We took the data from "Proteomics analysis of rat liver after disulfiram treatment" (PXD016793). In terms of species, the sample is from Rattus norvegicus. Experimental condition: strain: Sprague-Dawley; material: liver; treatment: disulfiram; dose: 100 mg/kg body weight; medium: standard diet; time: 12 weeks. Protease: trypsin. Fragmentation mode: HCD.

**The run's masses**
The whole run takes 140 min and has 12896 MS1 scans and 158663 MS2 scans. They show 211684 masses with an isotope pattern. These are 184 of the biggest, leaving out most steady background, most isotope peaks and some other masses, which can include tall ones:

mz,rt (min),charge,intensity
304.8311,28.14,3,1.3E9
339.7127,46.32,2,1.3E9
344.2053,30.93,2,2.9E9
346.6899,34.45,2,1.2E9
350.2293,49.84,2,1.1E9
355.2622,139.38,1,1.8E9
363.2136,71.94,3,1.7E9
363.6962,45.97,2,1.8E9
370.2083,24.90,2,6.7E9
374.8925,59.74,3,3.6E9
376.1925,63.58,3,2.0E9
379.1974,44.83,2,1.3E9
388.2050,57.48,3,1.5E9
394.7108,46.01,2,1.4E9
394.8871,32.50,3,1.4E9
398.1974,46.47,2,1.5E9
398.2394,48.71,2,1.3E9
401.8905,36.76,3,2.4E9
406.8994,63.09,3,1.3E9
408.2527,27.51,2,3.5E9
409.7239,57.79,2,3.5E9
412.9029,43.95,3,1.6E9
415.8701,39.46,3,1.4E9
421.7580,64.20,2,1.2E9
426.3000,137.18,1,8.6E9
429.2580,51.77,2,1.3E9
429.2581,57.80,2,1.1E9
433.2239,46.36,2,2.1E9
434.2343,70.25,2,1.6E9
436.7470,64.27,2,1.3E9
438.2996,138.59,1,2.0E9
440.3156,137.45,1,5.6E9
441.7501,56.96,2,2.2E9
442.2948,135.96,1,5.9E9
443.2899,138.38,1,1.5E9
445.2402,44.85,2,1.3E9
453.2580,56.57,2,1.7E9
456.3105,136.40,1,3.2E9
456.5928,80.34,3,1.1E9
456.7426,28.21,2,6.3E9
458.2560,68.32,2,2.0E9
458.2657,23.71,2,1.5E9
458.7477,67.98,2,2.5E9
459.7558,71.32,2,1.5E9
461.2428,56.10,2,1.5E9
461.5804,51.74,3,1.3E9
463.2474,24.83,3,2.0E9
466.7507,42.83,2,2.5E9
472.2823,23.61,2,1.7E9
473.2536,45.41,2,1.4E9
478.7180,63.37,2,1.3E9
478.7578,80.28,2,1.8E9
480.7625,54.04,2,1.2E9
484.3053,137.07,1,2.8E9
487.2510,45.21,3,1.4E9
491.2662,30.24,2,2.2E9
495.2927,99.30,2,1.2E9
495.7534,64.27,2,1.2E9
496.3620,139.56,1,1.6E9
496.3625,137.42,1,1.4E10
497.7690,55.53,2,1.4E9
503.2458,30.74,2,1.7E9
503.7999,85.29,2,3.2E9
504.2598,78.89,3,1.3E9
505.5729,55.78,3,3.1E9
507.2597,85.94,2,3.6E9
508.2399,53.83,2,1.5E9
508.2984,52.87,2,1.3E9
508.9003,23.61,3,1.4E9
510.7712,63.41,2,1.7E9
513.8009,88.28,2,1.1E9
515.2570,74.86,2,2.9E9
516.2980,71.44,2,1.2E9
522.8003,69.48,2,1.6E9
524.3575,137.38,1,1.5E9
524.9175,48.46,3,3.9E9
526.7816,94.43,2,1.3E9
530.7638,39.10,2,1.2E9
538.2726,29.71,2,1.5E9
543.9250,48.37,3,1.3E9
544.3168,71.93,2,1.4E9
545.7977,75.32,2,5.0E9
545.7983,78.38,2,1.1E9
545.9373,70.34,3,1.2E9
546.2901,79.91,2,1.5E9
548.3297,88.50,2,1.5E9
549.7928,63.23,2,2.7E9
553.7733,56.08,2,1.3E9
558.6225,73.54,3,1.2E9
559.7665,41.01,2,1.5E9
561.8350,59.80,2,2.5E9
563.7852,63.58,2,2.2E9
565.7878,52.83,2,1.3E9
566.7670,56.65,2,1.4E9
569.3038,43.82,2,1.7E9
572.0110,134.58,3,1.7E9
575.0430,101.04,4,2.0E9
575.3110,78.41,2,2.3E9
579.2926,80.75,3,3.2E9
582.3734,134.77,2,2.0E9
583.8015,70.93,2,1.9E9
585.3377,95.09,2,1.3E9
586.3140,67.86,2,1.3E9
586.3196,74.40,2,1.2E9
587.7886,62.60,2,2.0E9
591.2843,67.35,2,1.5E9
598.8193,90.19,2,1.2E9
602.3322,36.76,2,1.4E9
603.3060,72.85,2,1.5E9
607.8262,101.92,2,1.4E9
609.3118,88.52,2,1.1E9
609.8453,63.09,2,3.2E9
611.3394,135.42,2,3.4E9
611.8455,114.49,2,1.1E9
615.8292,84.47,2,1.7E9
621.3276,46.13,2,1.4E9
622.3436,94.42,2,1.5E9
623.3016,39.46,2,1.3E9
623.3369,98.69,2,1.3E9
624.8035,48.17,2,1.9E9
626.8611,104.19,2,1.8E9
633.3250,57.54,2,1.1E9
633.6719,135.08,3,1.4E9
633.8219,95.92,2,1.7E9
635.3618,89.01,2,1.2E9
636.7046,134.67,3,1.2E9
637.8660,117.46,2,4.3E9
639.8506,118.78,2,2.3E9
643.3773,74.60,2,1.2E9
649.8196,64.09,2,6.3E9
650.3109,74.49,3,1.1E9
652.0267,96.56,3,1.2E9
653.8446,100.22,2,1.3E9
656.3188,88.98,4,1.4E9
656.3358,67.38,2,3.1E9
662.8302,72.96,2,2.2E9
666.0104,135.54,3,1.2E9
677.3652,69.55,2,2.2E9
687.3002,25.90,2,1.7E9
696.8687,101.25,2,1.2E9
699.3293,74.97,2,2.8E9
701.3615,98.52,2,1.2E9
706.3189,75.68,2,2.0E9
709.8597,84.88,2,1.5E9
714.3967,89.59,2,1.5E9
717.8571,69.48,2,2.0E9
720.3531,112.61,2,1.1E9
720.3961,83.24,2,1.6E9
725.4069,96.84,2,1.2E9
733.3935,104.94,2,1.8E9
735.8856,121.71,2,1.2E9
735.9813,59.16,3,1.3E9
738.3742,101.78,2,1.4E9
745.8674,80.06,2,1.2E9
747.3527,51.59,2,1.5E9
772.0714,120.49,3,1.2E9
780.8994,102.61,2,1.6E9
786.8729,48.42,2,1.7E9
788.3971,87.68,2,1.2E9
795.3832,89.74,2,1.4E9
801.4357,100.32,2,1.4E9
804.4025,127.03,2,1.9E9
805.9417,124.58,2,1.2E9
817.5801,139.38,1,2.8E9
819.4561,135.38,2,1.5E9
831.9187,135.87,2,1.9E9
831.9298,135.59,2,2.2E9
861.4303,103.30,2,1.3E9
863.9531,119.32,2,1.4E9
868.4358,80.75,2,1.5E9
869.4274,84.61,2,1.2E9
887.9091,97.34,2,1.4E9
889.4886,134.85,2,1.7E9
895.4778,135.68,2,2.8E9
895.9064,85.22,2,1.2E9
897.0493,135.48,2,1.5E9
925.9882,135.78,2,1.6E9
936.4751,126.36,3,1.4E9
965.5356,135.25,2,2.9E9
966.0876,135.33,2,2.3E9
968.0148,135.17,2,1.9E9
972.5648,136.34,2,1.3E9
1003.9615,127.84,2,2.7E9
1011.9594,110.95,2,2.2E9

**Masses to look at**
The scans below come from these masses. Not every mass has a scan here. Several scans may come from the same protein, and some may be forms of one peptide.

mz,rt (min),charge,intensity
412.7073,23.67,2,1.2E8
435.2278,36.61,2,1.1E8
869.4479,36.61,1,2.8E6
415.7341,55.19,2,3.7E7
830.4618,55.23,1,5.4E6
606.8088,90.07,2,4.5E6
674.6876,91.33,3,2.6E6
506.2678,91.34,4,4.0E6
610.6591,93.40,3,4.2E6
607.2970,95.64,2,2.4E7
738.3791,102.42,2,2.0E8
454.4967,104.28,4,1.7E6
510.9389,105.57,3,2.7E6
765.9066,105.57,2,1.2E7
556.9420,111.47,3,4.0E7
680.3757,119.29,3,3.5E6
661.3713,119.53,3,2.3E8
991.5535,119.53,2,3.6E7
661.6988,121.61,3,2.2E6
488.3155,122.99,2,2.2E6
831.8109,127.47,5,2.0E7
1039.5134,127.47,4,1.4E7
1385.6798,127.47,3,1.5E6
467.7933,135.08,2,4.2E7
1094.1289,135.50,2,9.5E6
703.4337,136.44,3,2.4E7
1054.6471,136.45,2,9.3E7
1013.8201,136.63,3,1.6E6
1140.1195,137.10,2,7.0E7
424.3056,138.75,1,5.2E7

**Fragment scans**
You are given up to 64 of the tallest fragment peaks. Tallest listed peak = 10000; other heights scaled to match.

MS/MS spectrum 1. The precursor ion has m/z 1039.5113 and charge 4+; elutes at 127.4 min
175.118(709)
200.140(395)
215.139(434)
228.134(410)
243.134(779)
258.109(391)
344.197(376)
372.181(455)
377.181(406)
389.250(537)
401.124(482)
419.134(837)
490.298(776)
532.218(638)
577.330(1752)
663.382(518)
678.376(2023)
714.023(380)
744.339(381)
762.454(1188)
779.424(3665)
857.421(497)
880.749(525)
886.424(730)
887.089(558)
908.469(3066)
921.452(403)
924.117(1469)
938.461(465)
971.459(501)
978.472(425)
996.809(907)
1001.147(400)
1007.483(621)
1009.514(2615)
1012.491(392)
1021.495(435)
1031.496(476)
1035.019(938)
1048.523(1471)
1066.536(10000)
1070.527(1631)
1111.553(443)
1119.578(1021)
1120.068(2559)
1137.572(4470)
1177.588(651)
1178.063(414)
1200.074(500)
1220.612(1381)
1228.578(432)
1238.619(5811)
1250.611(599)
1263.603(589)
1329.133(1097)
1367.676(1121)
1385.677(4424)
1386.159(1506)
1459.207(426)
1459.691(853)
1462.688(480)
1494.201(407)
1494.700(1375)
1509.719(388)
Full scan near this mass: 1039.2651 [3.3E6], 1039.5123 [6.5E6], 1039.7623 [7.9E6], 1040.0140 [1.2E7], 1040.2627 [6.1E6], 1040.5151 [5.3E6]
Identified fragments: 175.12 y1 | 200.14 int. NL-CO | 215.14 a2 | 228.13 int. NL | 243.13 b2 | 372.18 b3 | 377.18 int. FTAG | 389.25 y3 | 419.13 int. C(+57.02)GSN | 490.30 y4 | 577.33 y5 | 678.38 y6 | 714.02 b18+++ | 744.34 b6 | 779.42 y7 | 886.42 b23+++ | 908.47 y8 | 921.45 b15++ | 924.12 b24+++ | 971.46 b8 | 978.47 b16++ | 1009.51 y9 | 1035.02 b17++ | 1048.52 y10-H2O | 1066.54 y10 | 1070.53 b18++ | 1111.55 b19-NH3++ | 1119.58 y11-H2O | 1120.07 b19++ | 1137.57 y11 | 1200.07 b20++ | 1220.61 y12-H2O | 1228.58 b21++ | 1238.62 y12 | 1263.60 b22-NH3++ | 1329.13 b23++ | 1367.68 y13-H2O | 1385.68 y13 | 1459.21 b25++ | 1462.69 b12 | 1509.72 b26++
Potential peptides:
  IEEEKDNLKSEFHLENLAVC(+57.02)GSNLFTAGTETTSTTLR - 0.99
From: Cytochrome P450 2C23 (Cyp2c23, P24470)

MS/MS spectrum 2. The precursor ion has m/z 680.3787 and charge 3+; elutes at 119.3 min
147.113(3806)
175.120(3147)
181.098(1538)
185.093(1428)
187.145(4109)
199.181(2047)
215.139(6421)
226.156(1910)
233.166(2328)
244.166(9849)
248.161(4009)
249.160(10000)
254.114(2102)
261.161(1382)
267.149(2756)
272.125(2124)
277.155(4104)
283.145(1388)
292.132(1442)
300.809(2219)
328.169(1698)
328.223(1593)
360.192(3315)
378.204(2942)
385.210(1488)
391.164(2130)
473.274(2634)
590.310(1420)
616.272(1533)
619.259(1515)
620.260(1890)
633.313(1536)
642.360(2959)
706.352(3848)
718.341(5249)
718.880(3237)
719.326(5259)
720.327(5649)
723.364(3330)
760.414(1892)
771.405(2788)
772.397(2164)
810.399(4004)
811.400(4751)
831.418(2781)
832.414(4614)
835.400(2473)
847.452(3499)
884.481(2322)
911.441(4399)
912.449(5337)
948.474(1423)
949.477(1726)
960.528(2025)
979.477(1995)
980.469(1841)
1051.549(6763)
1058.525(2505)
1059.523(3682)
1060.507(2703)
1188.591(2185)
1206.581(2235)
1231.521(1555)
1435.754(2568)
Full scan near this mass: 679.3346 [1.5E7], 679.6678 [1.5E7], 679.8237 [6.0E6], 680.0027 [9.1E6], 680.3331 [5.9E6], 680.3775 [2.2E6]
Identified fragments: 147.11 y1 | 248.16 y2 | 249.16 a2 | 254.11 int. PSS-H2O | 272.13 int. PSS | 277.16 b2 | 328.22 int. ITL | 360.19 b3-H2O | 378.20 b3 | 385.21 int. LPSS | 473.27 b4-H2O | 590.31 y5 | 760.41 y7 | 1051.55 y9 | 1435.75 y13
Potential peptides:
  YITLLPSSLPH(+57.02)AVVQDTK - 0.40
From: Cytochrome P450 2C23 (Cyp2c23, P24470), if the peptide is right

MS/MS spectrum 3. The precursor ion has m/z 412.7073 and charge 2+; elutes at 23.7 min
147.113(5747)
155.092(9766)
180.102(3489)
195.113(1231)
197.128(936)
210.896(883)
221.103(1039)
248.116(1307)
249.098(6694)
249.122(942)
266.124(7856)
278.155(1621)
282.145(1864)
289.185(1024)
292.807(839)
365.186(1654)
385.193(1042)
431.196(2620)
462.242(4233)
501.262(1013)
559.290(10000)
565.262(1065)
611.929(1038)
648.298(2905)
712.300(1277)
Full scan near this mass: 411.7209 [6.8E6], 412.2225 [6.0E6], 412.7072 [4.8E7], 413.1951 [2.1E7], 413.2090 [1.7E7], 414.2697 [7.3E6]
Identified fragments: 147.11 y1 | 195.11 int. PP | 248.12 b2-H2O | 249.10 b2-NH3 | 266.12 b2 | 278.16 y2 | 282.15 int. PPS | 365.19 y3 | 462.24 y4 | 559.29 y5
Potential peptides:
  HQPPSMK - 0.98
From: Cytochrome P450 2C23 (Cyp2c23, P24470)

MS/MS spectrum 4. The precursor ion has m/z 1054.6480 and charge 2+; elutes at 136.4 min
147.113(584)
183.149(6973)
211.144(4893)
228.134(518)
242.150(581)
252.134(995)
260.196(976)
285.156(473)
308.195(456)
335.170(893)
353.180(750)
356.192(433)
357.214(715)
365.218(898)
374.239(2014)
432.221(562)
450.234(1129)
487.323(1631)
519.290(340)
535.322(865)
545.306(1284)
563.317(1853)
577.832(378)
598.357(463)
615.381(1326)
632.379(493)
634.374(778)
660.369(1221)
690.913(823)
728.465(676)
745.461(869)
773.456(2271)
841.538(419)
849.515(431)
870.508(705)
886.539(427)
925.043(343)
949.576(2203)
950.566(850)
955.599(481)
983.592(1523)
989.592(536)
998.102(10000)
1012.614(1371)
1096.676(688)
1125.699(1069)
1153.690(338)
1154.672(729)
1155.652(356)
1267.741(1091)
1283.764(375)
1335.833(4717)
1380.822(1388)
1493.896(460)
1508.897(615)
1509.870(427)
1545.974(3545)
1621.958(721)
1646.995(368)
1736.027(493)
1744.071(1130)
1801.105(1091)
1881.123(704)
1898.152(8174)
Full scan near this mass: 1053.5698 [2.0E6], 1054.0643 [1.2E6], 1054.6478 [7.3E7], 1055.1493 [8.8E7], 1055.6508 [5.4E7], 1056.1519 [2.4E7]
Identified fragments: 147.11 y1 | 183.15 a2 | 211.14 b2 | 228.13 int. NL | 242.15 int. LQ | 252.13 int. PPG | 260.20 y2 | 285.16 int. IGN | 308.20 b3 | 353.18 int. PGPT | 356.19 int. QLN | 357.21 y3-NH3 | 365.22 b4 | 374.24 y3 | 450.23 int. PPGPT | 487.32 y4 | 535.32 a6 | 545.31 b6-H2O | 563.32 b6 | 598.36 y5-NH3 | 615.38 y5 | 632.38 a7 | 660.37 b7 | 728.47 y6 | 745.46 a8 | 773.46 b8 | 870.51 b9 | 949.58 y18++ | 955.60 y8 | 983.59 b10 | 989.59 y19-NH3++ | 998.10 y19++ | 1012.61 y9 | 1096.68 b11 | 1125.70 y10 | 1153.69 b12 | 1267.74 b13 | 1335.83 y12 | 1380.82 b14 | 1493.90 b15 | 1545.97 y14 | 1621.96 b16 | 1744.07 y16 | 1801.11 y17 | 1881.12 y18-NH3 | 1898.15 y18
Potential peptides:
  LPPGPTPLPIIGNLLQLNLK - 0.99
From: Cytochrome P450 2C23 (Cyp2c23, P24470)

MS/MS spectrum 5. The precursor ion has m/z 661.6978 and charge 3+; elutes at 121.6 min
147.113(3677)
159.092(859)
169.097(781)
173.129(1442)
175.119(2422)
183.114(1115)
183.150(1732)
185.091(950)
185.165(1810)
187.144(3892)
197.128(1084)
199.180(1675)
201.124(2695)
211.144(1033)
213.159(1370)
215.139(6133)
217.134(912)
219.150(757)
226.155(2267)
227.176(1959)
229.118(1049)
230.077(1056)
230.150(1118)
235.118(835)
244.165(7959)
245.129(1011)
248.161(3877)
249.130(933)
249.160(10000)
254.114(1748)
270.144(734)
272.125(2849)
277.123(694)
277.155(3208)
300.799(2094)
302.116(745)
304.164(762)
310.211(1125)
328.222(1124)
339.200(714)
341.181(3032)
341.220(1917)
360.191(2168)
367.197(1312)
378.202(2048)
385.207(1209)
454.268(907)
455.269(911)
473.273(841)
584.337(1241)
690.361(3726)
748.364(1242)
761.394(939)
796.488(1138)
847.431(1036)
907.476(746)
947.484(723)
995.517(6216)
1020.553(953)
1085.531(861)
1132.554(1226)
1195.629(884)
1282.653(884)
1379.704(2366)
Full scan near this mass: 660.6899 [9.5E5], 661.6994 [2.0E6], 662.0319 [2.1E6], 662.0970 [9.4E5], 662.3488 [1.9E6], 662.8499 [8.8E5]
Identified fragments: 147.11 y1 | 230.15 y2-H2O | 248.16 y2 | 249.16 a2 | 254.11 int. PSS-H2O | 272.13 int. PSS | 277.16 b2 | 310.21 int. ITL-H2O | 328.22 int. ITL | 360.19 b3-H2O | 378.20 b3 | 385.21 int. LPSS | 473.27 b4-H2O | 690.36 y6 | 761.39 y7 | 995.52 y9 | 1195.63 y11 | 1282.65 y12 | 1379.70 y13
Potential peptides:
  YITLLPSSLPHAVVQ(+0.98)DTK - 0.70
From: Cytochrome P450 2C23 (Cyp2c23, P24470), if the peptide is right

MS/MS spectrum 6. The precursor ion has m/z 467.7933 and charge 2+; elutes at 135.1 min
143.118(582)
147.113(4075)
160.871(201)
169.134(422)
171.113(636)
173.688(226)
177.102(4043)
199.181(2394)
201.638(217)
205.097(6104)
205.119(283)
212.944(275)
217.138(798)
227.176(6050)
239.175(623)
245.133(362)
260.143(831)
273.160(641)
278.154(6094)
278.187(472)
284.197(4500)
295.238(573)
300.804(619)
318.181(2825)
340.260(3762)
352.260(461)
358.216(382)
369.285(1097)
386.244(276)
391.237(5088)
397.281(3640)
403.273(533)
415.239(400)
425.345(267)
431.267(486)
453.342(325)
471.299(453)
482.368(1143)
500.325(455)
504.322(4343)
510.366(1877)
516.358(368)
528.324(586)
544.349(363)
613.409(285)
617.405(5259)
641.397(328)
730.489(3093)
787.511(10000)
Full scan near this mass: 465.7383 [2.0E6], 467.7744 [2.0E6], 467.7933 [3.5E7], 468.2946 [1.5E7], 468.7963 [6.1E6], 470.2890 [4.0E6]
Identified fragments: 143.12 int. GL-CO | 147.11 y1 | 171.11 int. GL | 177.10 a2 | 199.18 int. LL-CO | 205.10 b2 | 217.14 int. LM-CO | 227.18 int. LL | 245.13 int. LM | 260.14 y2-H2O | 278.15 y2 | 284.20 int. GLL | 318.18 b3 | 340.26 int. LLL | 358.22 int. LLM | 391.24 y3 | 397.28 int. GLLL | 403.27 a4 | 431.27 b4 | 453.34 int. LLLL | 471.30 int. LLLM | 504.32 y4 | 516.36 a5 | 544.35 b5 | 617.41 y5 | 730.49 y6 | 787.51 y7
Potential peptides:
  FGLLLLMK - 0.99
From: Cytochrome P450 2C23 (Cyp2c23, P24470)

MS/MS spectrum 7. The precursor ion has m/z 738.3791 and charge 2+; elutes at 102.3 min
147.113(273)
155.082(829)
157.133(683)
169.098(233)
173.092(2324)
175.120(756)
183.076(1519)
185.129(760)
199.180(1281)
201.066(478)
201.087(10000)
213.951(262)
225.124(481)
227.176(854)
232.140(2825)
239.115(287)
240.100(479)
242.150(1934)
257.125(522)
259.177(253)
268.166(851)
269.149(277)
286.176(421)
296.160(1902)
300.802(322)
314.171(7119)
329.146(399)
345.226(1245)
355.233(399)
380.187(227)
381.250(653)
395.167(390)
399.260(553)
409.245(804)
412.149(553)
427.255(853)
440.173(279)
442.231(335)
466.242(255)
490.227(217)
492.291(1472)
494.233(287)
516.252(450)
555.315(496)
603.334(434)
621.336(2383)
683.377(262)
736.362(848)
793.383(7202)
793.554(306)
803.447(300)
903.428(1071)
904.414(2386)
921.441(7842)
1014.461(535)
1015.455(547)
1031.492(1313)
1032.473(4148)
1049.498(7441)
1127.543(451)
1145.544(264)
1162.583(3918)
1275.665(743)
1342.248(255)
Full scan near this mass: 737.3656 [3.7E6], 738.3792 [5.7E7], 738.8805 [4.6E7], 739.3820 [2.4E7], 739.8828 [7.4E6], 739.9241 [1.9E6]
Identified fragments: 157.13 int. AL-CO | 173.09 a2 | 175.12 y1 | 183.08 b2-H2O | 185.13 int. AL | 199.18 int. LL-CO | 201.09 b2 | 227.18 int. LL | 232.14 y2 | 242.15 int. LQ | 257.13 int. QQ | 286.18 a3 | 296.16 b3-H2O | 314.17 b3 | 345.23 y3 | 355.23 int. LLQ | 399.26 a4 | 409.25 b4-H2O | 427.26 b4 | 492.29 y4 | 516.25 y9-H2O++ | 555.32 b5 | 621.34 y5 | 683.38 b6 | 736.36 y6 | 793.38 y7 | 903.43 y8-H2O | 904.41 y8-NH3 | 921.44 y8 | 1031.49 y9-H2O | 1032.47 y9-NH3 | 1049.50 y9 | 1162.58 y10 | 1275.67 y11
Potential peptides:
  EALLQQGDEFLGR - 0.99
From: Cytochrome P450 2C23 (Cyp2c23, P24470)

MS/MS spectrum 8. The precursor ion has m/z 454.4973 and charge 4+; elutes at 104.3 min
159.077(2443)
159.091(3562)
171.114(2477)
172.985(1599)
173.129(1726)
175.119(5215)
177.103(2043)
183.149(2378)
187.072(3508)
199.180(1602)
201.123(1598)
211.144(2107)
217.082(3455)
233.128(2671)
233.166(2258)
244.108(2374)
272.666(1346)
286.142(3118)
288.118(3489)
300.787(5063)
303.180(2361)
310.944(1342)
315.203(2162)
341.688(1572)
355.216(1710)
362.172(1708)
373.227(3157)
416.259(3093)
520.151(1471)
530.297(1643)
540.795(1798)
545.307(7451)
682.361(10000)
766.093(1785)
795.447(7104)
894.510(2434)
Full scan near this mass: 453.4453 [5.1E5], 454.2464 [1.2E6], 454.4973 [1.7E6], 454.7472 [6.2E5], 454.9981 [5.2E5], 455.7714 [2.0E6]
Identified fragments: 159.08 int. DA-CO | 171.11 int. AV | 175.12 y1 | 183.15 int. LP-CO | 187.07 int. DA | 211.14 int. LP | 217.08 int. TD | 286.14 int. DAV | 288.12 int. TDA | 303.18 y2 | 341.69 y5++ | 355.22 b3-H2O | 362.17 int. PYT | 373.23 b3 | 416.26 y3 | 540.80 y9++ | 545.31 y4 | 682.36 y5 | 795.45 y6 | 894.51 y7
Potential peptides:
  MKLPYTDAVLHEIQR as its M+1 isotope - 0.90
  IKMPYTDAVIHEIQR as its M+1 isotope - 0.10
Another sequence also explains some of the peaks.
From: Cytochrome P450 2C23 (Cyp2c23, P24470)

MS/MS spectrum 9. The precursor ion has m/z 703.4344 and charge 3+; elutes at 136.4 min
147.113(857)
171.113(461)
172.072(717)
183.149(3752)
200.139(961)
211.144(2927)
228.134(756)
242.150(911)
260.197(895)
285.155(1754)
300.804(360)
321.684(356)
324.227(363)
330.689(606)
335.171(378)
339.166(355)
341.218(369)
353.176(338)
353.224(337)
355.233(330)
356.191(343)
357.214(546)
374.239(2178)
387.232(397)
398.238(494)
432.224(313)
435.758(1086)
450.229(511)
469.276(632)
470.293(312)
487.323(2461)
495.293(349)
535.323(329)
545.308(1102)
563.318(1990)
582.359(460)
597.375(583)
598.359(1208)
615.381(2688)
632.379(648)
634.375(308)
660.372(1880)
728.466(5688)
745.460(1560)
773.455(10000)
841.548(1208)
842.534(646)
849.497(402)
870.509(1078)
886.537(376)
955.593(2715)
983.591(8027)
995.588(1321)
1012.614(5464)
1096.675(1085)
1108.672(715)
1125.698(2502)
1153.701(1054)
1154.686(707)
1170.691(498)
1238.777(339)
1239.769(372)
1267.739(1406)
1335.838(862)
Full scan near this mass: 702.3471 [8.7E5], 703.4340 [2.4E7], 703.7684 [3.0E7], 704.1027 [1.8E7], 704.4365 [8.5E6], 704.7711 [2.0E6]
The same neutral mass as scan 4, in a different charge state and at about the same time. Shared peaks include scan 4's y3, y4, y5, y6, y8, y9, y10 and y12.
Identified fragments: 147.11 y1 | 171.11 int. IG | 172.07 int. GN | 183.15 a2 | 200.14 int. NL-CO | 211.14 b2 | 228.13 int. NL | 242.15 int. LQ | 260.20 y2 | 285.16 int. IGN | 324.23 int. LPI | 341.22 int. NLL | 355.23 int. LLQ | 356.19 int. QLN | 357.21 y3-NH3 | 374.24 y3 | 398.24 int. IIGN | 469.28 int. NLLQ | 470.29 y4-NH3 | 487.32 y4 | 495.29 int. PIIGN | 535.32 a6 | 545.31 b6-H2O | 563.32 b6 | 598.36 y5-NH3 | 615.38 y5 | 632.38 a7 | 660.37 b7 | 728.47 y6 | 745.46 a8 | 773.46 b8 | 841.55 y7 | 870.51 b9 | 955.59 y8 | 983.59 b10 | 995.59 y9-NH3 | 1012.61 y9 | 1096.68 b11 | 1108.67 y10-NH3 | 1125.70 y10 | 1153.70 b12 | 1238.78 y11 | 1267.74 b13 | 1335.84 y12
Potential peptides:
  LPPGPTPLPIIGNLLQLNLK - 0.95
  PLPGPTPLPIIGNLLQLNLK - 0.05
The peaks leave doubt about the order of one residue pair.
From: Cytochrome P450 2C23 (Cyp2c23, P24470)

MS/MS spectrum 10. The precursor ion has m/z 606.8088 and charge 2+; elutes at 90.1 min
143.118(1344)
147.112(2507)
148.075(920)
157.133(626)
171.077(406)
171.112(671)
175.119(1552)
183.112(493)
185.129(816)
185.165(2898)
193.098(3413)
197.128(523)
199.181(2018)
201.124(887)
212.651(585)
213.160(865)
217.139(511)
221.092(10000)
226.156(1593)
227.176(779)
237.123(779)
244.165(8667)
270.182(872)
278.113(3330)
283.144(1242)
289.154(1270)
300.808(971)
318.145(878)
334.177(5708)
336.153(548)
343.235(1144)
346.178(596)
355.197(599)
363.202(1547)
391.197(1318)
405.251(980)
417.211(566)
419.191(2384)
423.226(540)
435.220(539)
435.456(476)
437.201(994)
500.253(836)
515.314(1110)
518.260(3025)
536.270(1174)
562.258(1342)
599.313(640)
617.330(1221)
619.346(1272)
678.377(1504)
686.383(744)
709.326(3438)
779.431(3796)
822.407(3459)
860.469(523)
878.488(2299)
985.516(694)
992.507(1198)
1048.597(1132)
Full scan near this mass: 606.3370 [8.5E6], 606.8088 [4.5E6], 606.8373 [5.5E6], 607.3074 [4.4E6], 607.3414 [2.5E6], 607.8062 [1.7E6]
Identified fragments: 175.12 y1 | 193.10 a2 | 221.09 b2 | 278.11 b3 | 363.20 a4 | 391.20 b4 | 562.26 y5 | 709.33 y6 | 822.41 y7 | 992.51 y9
Potential peptides:
  GYGLIFSNGER - 0.90
From: Cytochrome P450 2C23 (Cyp2c23, P24470)
Looks chimeric with: YGLVTYATVPK (2+), giving 147.11 y1 | 244.17 y2 | 334.18 b3 | 343.24 y3 | 678.38 y6 | 779.43 y7 | 1048.60 y10

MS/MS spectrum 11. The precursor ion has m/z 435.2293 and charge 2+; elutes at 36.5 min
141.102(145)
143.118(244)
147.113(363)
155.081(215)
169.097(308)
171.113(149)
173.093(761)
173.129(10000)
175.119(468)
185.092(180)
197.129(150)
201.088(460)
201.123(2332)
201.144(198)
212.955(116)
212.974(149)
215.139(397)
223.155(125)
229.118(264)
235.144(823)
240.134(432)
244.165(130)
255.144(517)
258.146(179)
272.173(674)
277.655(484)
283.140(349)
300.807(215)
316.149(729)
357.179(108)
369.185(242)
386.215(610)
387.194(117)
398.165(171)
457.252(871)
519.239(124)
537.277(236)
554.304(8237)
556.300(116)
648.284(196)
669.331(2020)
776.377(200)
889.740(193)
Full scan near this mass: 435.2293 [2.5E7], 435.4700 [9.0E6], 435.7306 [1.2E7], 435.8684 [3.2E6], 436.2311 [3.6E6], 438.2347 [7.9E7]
Identified fragments: 141.10 int. PA-CO | 169.10 int. PA | 173.13 a2 | 175.12 y1 | 201.12 b2 | 229.12 int. LD | 255.14 y2-NH3 | 272.17 y2 | 277.66 y5++ | 283.14 int. PAN | 316.15 b3 | 369.19 y3-NH3 | 386.22 y3 | 398.17 int. DPAN | 457.25 y4 | 537.28 y5-NH3 | 554.30 y5 | 669.33 y6
Potential peptides:
  SLDPANPR - 0.99
From: Cytochrome P450 2C23 (Cyp2c23, P24470)

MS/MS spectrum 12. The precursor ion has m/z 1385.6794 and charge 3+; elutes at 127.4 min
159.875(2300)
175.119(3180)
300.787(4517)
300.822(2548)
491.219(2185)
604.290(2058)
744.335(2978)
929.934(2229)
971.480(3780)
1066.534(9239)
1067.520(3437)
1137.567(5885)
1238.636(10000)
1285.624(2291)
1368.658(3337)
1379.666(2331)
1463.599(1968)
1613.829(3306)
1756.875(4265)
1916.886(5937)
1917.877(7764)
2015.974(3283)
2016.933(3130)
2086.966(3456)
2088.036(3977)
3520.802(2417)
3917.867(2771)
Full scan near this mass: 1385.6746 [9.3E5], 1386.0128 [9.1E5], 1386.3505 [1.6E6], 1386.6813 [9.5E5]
The same neutral mass as scan 1, at another charge and at about the same time. Shared peaks include scan 1's b6, b8, y1, y10, y11 and y12.
Identified fragments: 175.12 y1 | 744.34 b6 | 971.48 b8 | 1066.53 y10 | 1137.57 y11 | 1238.64 y12 | 1368.66 y13-NH3 | 1379.67 p-H2O+++ | 1756.88 y17 | 1916.89 y18 | 1917.88 y18 M+1 | 2015.97 y19
Potential peptides:
  IEEEKDNLKSEFHLENLAVC(+57.02)GSNLFTAGTETTSTTLR - 0.90
From: Cytochrome P450 2C23 (Cyp2c23, P24470)

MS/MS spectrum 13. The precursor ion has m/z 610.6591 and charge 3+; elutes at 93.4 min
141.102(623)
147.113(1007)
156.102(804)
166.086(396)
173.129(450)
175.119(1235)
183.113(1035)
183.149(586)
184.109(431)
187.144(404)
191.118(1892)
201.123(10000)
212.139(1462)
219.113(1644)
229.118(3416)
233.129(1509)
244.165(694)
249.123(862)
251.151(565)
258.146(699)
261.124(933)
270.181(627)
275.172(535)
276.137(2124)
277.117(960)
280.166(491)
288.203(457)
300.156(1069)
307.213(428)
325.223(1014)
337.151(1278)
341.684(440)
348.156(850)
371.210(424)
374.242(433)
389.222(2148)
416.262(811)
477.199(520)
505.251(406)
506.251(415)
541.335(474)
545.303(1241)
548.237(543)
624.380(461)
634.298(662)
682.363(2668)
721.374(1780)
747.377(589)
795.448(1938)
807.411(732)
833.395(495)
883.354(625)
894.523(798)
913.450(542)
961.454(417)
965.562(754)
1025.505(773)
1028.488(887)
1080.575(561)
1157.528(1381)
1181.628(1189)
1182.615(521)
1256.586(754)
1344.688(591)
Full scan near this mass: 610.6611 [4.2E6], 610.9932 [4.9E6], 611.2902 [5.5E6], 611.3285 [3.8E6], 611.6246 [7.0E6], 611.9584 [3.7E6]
Identified fragments: 175.12 y1 | 212.14 b2-CH4SO | 276.14 b2 | 325.22 b3-CH4SO | 341.68 y5++ | 371.21 b3-H2O | 389.22 b3 | 416.26 y3 | 477.20 int. PYTD | 545.30 y4 | 548.24 int. PYTDA | 682.36 y5 | 721.37 y12++ | 795.45 y6 | 894.52 y7 | 965.56 y8 | 1080.58 y9 | 1181.63 y10 | 1344.69 y11
Potential peptides:
  M(+15.99)KLPYTDAVLHEIQR - 0.98
From: Cytochrome P450 2C23 (Cyp2c23, P24470)
Looks chimeric with: DIAFEVEDC(+57.02)EHIVQK (3+), giving 147.11 y1 | 229.12 b2 | 275.17 y2 | 300.16 b3 | 374.24 y3 | 624.38 y5 | 913.45 y7 | 1028.49 y8 | 1157.53 y9 | 1256.59 y10

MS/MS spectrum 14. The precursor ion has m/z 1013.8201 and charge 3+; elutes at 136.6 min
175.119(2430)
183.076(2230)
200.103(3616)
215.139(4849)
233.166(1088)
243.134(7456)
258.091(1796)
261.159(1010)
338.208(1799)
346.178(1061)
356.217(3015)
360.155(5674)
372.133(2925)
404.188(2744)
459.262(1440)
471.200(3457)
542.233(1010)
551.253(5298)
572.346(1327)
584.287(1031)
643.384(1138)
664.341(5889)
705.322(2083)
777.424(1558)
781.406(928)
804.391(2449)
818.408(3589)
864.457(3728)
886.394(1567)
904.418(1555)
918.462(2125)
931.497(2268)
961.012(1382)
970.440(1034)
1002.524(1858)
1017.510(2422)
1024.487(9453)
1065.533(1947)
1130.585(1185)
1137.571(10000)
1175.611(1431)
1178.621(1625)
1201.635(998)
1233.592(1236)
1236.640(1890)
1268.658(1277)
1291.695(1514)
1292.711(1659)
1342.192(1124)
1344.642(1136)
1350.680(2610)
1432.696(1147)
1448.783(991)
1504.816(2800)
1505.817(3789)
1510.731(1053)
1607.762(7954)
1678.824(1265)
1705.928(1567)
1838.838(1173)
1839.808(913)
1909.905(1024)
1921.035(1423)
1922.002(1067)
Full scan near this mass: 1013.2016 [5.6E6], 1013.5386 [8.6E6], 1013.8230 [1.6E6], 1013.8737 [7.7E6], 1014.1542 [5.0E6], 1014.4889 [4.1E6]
Identified fragments: 175.12 y1 | 183.08 b2-NH3 | 200.10 b2 | 233.17 int. FI-CO | 258.09 int. PC(+57.02) | 261.16 int. FI | 346.18 int. PTF | 360.16 int. PFD | 372.13 int. PC(+57.02)N | 404.19 y3 | 459.26 int. PTFI | 471.20 int. PC(+57.02)NV | 542.23 b5-NH3 | 551.25 y4 | 572.35 int. PTFIL | 584.29 int. PC(+57.02)NVI | 643.38 int. PTFILA | 664.34 y5 | 705.32 int. PFDPTF | 777.42 y6 | 804.39 y13++ | 864.46 y7 | 904.42 b8 | 1017.51 b9 | 1024.49 y8 | 1130.59 b10 | 1137.57 y9 | 1201.64 b11 | 1236.64 y10 | 1344.64 b12-NH3 | 1350.68 y11 | 1432.70 b13 | 1510.73 y12 | 1607.76 y13 | 1678.82 y14 | 1838.84 y15
Potential peptides:
  AQPFDPTFILAC(+57.02)APC(+57.02)NVIC(+57.02)SILFNDR - 0.99
From: Cytochrome P450 2C23 (Cyp2c23, P24470)
Looks chimeric with: ELLFSVDNSISQSIGGVILFHETLYQK (3+), giving 243.13 b2 | 356.22 b3 | 781.41 y6 | 918.46 b8 | 1065.53 y8 | 1178.62 y9 | 1504.82 y13

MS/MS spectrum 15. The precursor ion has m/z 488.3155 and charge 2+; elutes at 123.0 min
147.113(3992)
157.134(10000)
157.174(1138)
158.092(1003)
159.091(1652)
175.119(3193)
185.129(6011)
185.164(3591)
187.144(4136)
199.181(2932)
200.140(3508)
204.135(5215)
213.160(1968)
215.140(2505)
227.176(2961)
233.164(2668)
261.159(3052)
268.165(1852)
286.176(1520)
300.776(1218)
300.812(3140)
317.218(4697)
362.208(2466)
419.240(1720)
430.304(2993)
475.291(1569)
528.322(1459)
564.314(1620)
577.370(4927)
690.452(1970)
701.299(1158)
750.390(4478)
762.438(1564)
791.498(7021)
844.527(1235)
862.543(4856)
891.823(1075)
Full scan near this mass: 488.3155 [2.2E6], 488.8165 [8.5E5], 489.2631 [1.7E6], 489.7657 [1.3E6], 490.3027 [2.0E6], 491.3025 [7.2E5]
Identified fragments: 147.11 y1 | 157.13 a2 | 185.13 b2 | 187.14 int. TL-CO | 199.18 int. LL-CO | 204.14 y2 | 215.14 int. TL | 227.18 int. LL | 233.16 int. LF-CO | 261.16 int. LF | 268.17 b3-H2O | 286.18 b3 | 317.22 y3 | 362.21 int. TLF | 430.30 y4 | 475.29 int. TLFL | 528.32 b5-H2O | 577.37 y5 | 690.45 y6 | 791.50 y7 | 844.53 y8-H2O | 862.54 y8
Potential peptides:
  IATLFLLGK - 0.99
From: Hexosyltransferase (B3galt1, D3ZPD8)

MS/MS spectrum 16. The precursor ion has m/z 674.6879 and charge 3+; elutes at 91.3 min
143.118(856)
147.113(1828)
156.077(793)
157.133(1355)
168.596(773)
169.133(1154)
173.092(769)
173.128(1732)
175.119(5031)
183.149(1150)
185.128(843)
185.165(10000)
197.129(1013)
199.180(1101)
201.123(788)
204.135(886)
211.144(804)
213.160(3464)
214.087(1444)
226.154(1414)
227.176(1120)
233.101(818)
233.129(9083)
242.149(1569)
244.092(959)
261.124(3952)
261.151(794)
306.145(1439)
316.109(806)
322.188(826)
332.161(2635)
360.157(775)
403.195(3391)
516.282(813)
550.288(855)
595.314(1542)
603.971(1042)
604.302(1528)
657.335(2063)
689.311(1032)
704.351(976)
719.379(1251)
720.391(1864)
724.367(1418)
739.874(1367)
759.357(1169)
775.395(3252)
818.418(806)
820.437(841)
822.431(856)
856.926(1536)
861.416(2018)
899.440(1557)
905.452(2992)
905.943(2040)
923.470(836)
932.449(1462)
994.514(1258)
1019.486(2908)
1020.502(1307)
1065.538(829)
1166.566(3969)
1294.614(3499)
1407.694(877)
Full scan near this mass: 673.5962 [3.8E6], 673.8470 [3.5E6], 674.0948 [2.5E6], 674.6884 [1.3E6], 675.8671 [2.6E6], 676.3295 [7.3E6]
Identified fragments: 157.13 int. AI-CO | 175.12 y1 | 183.15 int. IP-CO | 185.13 int. AI | 185.17 a2 | 211.14 int. IP | 213.16 b2 | 233.13 int. PY-CO | 242.15 int. IQ | 261.12 int. PY | 306.15 int. YAA | 332.16 int. PYA | 403.20 int. PYAA | 516.28 int. PYAAI | 595.31 y4 | 603.97 y15+++ | 604.30 y15+++ M+1 | 704.35 y11++ | 724.37 y5 | 739.87 y12++ | 775.40 y13++ | 856.93 y14++ | 861.42 y6 | 905.45 y15++ | 932.45 y7 | 1019.49 y8 | 1166.57 y9 | 1294.61 y10 | 1407.69 y11
Potential peptides:
  VIPYAAIQFSAHEEYKR - 0.99
From: Mitochondrial coenzyme A transporter SLC25A42 (Slc25a42, P0C546)

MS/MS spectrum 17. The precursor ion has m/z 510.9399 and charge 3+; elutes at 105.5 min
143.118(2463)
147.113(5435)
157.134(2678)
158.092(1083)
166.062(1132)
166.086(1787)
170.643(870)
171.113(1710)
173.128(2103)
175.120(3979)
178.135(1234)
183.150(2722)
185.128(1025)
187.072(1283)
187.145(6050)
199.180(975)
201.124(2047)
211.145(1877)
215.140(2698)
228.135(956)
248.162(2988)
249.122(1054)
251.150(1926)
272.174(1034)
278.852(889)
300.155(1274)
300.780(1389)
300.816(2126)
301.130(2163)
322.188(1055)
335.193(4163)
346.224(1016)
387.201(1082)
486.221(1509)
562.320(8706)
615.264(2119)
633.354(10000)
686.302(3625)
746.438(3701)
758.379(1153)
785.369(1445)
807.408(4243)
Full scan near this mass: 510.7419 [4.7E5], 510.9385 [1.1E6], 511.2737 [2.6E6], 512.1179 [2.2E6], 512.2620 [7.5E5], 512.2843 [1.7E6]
Identified fragments: 143.12 a2 | 147.11 y1 | 157.13 int. LA-CO | 171.11 b2 | 185.13 int. LA | 187.07 int. GE | 228.14 int. GAV | 248.16 y2 | 300.16 b3 | 335.19 y3 | 486.22 b5 | 562.32 y6 | 615.26 b6 | 633.35 y7 | 686.30 b7 | 746.44 y8 | 785.37 b8
Potential peptides:
  LGEDAEAVLAGAVSTK - 0.99
From: Mitochondrial coenzyme A transporter SLC25A42 (Slc25a42, P0C546)

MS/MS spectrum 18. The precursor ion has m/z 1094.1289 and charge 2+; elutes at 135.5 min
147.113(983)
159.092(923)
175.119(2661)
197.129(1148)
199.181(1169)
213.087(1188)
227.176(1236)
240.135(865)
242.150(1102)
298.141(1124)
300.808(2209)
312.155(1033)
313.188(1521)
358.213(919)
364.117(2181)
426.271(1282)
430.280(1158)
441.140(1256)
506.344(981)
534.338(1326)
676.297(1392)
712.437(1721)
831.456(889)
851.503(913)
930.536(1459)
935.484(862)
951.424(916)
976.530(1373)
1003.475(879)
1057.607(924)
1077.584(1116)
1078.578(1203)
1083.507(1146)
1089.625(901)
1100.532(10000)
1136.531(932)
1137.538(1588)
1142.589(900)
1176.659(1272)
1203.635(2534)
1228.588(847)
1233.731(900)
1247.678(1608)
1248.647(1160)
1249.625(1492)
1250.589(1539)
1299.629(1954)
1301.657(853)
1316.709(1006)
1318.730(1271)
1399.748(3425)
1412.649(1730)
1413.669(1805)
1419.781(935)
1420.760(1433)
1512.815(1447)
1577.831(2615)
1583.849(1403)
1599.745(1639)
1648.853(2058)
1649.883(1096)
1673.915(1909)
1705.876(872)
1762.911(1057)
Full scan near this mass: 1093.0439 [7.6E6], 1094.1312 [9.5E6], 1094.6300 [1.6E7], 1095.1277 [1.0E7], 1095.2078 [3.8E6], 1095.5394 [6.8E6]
Identified fragments: 175.12 y1 | 199.18 a2 | 227.18 b2 | 426.27 b5 | 712.44 y6 | 851.50 b10-H2O | 976.53 y8 | 1089.63 y9 | 1176.66 y10 | 1247.68 y11 | 1318.73 y12 | 1419.78 y13 | 1577.83 y15
Potential peptides:
  LLAGALAGTTAASLTYPLDLVR - 0.99
From: Mitochondrial coenzyme A transporter SLC25A42 (Slc25a42, P0C546)

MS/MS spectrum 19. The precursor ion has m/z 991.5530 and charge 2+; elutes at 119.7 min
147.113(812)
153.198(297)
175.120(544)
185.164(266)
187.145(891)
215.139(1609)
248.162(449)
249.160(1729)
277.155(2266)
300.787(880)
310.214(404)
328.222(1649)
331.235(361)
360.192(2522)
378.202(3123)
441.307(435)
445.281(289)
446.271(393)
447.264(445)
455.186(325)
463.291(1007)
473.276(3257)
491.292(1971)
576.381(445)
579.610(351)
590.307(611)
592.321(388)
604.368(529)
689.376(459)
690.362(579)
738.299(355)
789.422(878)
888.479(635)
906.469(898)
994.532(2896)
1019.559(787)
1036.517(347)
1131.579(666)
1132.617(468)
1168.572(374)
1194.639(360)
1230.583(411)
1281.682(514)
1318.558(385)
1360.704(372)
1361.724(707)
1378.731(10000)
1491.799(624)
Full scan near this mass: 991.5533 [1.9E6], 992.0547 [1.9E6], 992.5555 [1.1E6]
Identified fragments: 147.11 y1 | 187.15 int. IT-CO | 215.14 int. IT | 248.16 y2 | 249.16 a2 | 277.16 b2 | 310.21 int. ITL-H2O | 328.22 int. ITL | 360.19 b3-H2O | 378.20 b3 | 441.31 int. ITLL | 463.29 a4 | 473.28 b4-H2O | 491.29 b4 | 590.31 y5 | 604.37 b5 | 689.38 y6 | 994.53 y9 | 1194.64 y11 | 1281.68 y12 | 1360.70 y13-H2O | 1361.72 y13-NH3 | 1378.73 y13 | 1491.80 y14
Potential peptides:
  YITLLPSSLPHAVVQDTK - 0.99
From: Cytochrome P450 2C23 (Cyp2c23, P24470)

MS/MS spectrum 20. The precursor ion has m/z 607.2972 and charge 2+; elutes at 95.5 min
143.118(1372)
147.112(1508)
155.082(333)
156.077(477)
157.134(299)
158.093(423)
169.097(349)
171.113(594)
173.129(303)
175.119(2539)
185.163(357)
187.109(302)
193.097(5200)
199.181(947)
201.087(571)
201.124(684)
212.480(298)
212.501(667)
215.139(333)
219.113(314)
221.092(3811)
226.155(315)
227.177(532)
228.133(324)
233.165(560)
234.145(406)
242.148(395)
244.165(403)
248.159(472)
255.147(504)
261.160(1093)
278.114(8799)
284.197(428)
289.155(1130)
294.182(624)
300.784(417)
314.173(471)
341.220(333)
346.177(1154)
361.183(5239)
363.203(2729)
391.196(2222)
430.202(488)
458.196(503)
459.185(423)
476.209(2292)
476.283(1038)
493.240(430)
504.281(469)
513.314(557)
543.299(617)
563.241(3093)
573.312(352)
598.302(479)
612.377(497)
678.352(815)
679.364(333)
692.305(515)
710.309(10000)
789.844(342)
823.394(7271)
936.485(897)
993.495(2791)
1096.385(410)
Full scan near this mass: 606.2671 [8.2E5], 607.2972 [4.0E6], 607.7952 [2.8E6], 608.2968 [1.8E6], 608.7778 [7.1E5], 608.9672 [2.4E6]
Relative to scan 10, the neutral mass is about 0.98 Da heavier. The peaks in common include scan 10's b2, b3, b4 and y1. Moved by the same mass: that scan's y5 to 563.24, y6 to 710.31, y7 to 823.39, y9 to 993.50.
Identified fragments: 143.12 int. GL-CO | 158.09 y1-NH3 | 171.11 int. GL | 175.12 y1 | 193.10 a2 | 199.18 int. LI-CO | 221.09 b2 | 227.18 int. LI | 233.17 int. IF-CO | 261.16 int. IF | 278.11 b3 | 284.20 int. GLI | 361.18 y3 | 363.20 a4 | 391.20 b4 | 458.20 y4-H2O | 459.19 y4-NH3 | 476.21 y4 | 476.28 a5 | 504.28 b5 | 563.24 y5 | 692.31 y6-H2O | 710.31 y6 | 823.39 y7 | 936.49 y8 | 993.50 y9
Potential peptides:
  GYGLIFSN(+0.98)GER - 0.99
From: Cytochrome P450 2C23 (Cyp2c23, P24470)

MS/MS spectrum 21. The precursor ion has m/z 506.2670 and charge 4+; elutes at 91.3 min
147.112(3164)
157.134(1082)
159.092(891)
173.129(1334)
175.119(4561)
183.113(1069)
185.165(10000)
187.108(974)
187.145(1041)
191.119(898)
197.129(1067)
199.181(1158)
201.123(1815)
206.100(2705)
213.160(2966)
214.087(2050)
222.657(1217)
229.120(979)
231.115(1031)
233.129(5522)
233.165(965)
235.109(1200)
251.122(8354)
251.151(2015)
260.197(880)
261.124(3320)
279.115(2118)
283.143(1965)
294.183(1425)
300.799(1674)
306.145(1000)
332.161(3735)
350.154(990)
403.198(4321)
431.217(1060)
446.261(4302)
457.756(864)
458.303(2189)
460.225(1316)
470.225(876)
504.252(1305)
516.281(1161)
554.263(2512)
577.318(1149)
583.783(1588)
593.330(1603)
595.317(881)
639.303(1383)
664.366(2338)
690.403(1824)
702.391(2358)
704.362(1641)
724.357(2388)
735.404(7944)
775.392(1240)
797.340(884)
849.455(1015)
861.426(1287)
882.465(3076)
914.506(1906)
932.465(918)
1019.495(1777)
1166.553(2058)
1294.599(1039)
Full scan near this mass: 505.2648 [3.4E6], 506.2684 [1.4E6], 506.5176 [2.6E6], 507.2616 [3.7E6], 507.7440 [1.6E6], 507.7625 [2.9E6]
The same neutral mass as scan 16, in a different charge state and at about the same time. Recurring here: that scan's y5, y6, y7, y8, y9, y10, y11++ and y13++.
Identified fragments: 175.12 y1 | 185.17 a2 | 213.16 b2 | 306.15 int. YAA | 332.16 int. PYA | 403.20 int. PYAA | 431.22 y6++ | 516.28 int. PYAAI | 577.32 y4-H2O | 583.78 y9++ | 595.32 y4 | 639.30 y10-NH3++ | 704.36 y11++ | 724.36 y5 | 775.39 y13++ | 861.43 y6 | 932.47 y7 | 1019.50 y8 | 1166.55 y9 | 1294.60 y10
Potential peptides:
  VIPYAAIQFSAHEEYKR - 0.99
From: Mitochondrial coenzyme A transporter SLC25A42 (Slc25a42, P0C546)
Looks chimeric with: MFAAFPTTK (2+), giving 147.11 y1 | 279.12 b2 | 350.15 b3 | 446.26 y4 | 593.33 y5 | 664.37 y6 | 735.40 y7

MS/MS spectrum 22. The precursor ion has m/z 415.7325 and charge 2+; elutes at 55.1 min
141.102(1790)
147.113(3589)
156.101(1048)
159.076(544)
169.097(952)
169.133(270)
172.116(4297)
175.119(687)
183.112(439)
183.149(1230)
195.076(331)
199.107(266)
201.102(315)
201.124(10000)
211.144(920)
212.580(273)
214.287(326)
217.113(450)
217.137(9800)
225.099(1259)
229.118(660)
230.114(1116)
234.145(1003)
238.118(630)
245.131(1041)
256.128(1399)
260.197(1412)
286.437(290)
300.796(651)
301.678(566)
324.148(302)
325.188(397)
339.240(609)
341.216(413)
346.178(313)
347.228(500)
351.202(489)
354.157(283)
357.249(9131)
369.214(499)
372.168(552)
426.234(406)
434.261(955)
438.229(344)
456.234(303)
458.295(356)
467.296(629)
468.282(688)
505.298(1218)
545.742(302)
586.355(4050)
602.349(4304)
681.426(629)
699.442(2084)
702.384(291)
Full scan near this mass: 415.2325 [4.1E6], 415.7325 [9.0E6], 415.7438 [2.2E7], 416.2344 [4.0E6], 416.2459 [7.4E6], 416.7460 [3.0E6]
Identified fragments: 147.11 y1 | 201.12 a2 | 229.12 b2 | 234.15 y2 | 238.12 int. PAS-H2O | 256.13 int. PAS | 301.68 y6++ | 347.23 y3 | 369.21 int. IPAS | 434.26 y4 | 505.30 y5 | 602.35 y6
Potential peptides:
  DIPASLSK - 0.90
From: Cytochrome P450 2C23 (Cyp2c23, P24470)

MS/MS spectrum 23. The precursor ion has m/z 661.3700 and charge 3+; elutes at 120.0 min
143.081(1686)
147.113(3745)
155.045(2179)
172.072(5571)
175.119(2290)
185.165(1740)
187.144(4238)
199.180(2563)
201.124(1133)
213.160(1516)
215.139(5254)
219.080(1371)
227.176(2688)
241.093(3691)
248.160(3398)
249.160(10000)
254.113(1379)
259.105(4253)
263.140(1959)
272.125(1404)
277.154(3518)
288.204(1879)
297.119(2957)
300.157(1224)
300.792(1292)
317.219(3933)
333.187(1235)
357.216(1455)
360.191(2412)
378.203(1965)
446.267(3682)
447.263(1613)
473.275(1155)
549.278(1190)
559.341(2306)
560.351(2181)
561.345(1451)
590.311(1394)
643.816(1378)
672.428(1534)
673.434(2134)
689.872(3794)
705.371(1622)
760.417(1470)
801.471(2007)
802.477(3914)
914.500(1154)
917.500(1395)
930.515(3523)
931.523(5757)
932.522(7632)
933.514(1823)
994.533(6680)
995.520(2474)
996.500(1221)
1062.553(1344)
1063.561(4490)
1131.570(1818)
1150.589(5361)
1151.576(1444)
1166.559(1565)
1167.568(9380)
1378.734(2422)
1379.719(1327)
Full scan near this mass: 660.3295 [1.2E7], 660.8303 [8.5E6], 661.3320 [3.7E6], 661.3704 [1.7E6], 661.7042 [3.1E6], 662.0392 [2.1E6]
The same neutral mass as scan 19, at another charge and at about the same time. The peaks in common include that scan's b2, b3, y1, y2, y5, y9 and y13.
Identified fragments: 147.11 y1 | 248.16 y2 | 249.16 a2 | 254.11 int. PSS-H2O | 272.13 int. PSS | 277.15 b2 | 360.19 b3-H2O | 378.20 b3 | 473.28 b4-H2O | 590.31 y5 | 689.87 y13++ | 760.42 y7 | 994.53 y9 | 1378.73 y13
Potential peptides:
  YITLLPSSLPHAVVQDTK - 0.90
From: Cytochrome P450 2C23 (Cyp2c23, P24470)
Looks chimeric with: GNSMEEILEGLK (2+), giving 172.07 b2 | 259.11 b3 | 317.22 y3 | 559.34 y5 | 672.43 y6 | 801.47 y7 | 930.52 y8

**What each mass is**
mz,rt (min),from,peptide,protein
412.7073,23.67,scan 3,HQPPSMK,Cyp2c23
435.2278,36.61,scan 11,SLDPANPR,Cyp2c23
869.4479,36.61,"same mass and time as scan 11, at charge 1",SLDPANPR,Cyp2c23
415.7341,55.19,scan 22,DIPASLSK,Cyp2c23
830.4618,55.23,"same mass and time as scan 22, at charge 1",DIPASLSK,Cyp2c23
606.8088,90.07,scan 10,GYGLIFSNGER,Cyp2c23
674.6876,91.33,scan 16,VIPYAAIQFSAHEEYKR,Slc25a42
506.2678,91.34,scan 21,VIPYAAIQFSAHEEYKR,Slc25a42
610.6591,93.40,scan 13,M(+15.99)KLPYTDAVLHEIQR,Cyp2c23
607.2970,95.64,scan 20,GYGLIFSN(+0.98)GER,Cyp2c23
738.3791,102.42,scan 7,EALLQQGDEFLGR,Cyp2c23
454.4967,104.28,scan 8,MKLPYTDAVLHEIQR as its M+1 isotope,Cyp2c23
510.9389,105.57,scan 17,LGEDAEAVLAGAVSTK,Slc25a42
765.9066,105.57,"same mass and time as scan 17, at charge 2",LGEDAEAVLAGAVSTK,Slc25a42
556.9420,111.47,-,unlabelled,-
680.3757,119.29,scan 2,YITLLPSSLPH(+57.02)AVVQDTK (only a guess),"Cyp2c23, if the peptide is right"
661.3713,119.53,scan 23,YITLLPSSLPHAVVQDTK,Cyp2c23
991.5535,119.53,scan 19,YITLLPSSLPHAVVQDTK,Cyp2c23
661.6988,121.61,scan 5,YITLLPSSLPHAVVQ(+0.98)DTK (uncertain),"Cyp2c23, if the peptide is right"
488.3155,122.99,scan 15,IATLFLLGK,B3galt1
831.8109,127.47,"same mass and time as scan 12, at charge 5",IEEEKDNLKSEFHLENLAVC(+57.02)GSNLFTAGTETTSTTLR,Cyp2c23
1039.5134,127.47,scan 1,IEEEKDNLKSEFHLENLAVC(+57.02)GSNLFTAGTETTSTTLR,Cyp2c23
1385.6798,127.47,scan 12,IEEEKDNLKSEFHLENLAVC(+57.02)GSNLFTAGTETTSTTLR,Cyp2c23
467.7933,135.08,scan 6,FGLLLLMK,Cyp2c23
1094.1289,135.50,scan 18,LLAGALAGTTAASLTYPLDLVR,Slc25a42
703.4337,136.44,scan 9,LPPGPTPLPIIGNLLQLNLK,Cyp2c23
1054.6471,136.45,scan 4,LPPGPTPLPIIGNLLQLNLK,Cyp2c23
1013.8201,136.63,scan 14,AQPFDPTFILAC(+57.02)APC(+57.02)NVIC(+57.02)SILFNDR,Cyp2c23
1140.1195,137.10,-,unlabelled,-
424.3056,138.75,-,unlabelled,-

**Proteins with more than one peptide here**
- Scans 1, 3, 4, 6, 7, 8, 9, 10, 11, 12, 13, 14, 19, 20, 22 and 23: 11 peptides of Cytochrome P450 2C23 (Cyp2c23, P24470). These scans cover residues 33-60, 89-101, 113-123, 165-190, 258-265, 275-319, 338-344 and 347-379 of its 494 residues. Scans 2 and 5 may belong here too.
- Scans 16, 17, 18 and 21: 3 peptides of Mitochondrial coenzyme A transporter SLC25A42 (Slc25a42, P0C546). These scans cover residues 12-27, 100-116 and 135-156 of its 318 residues.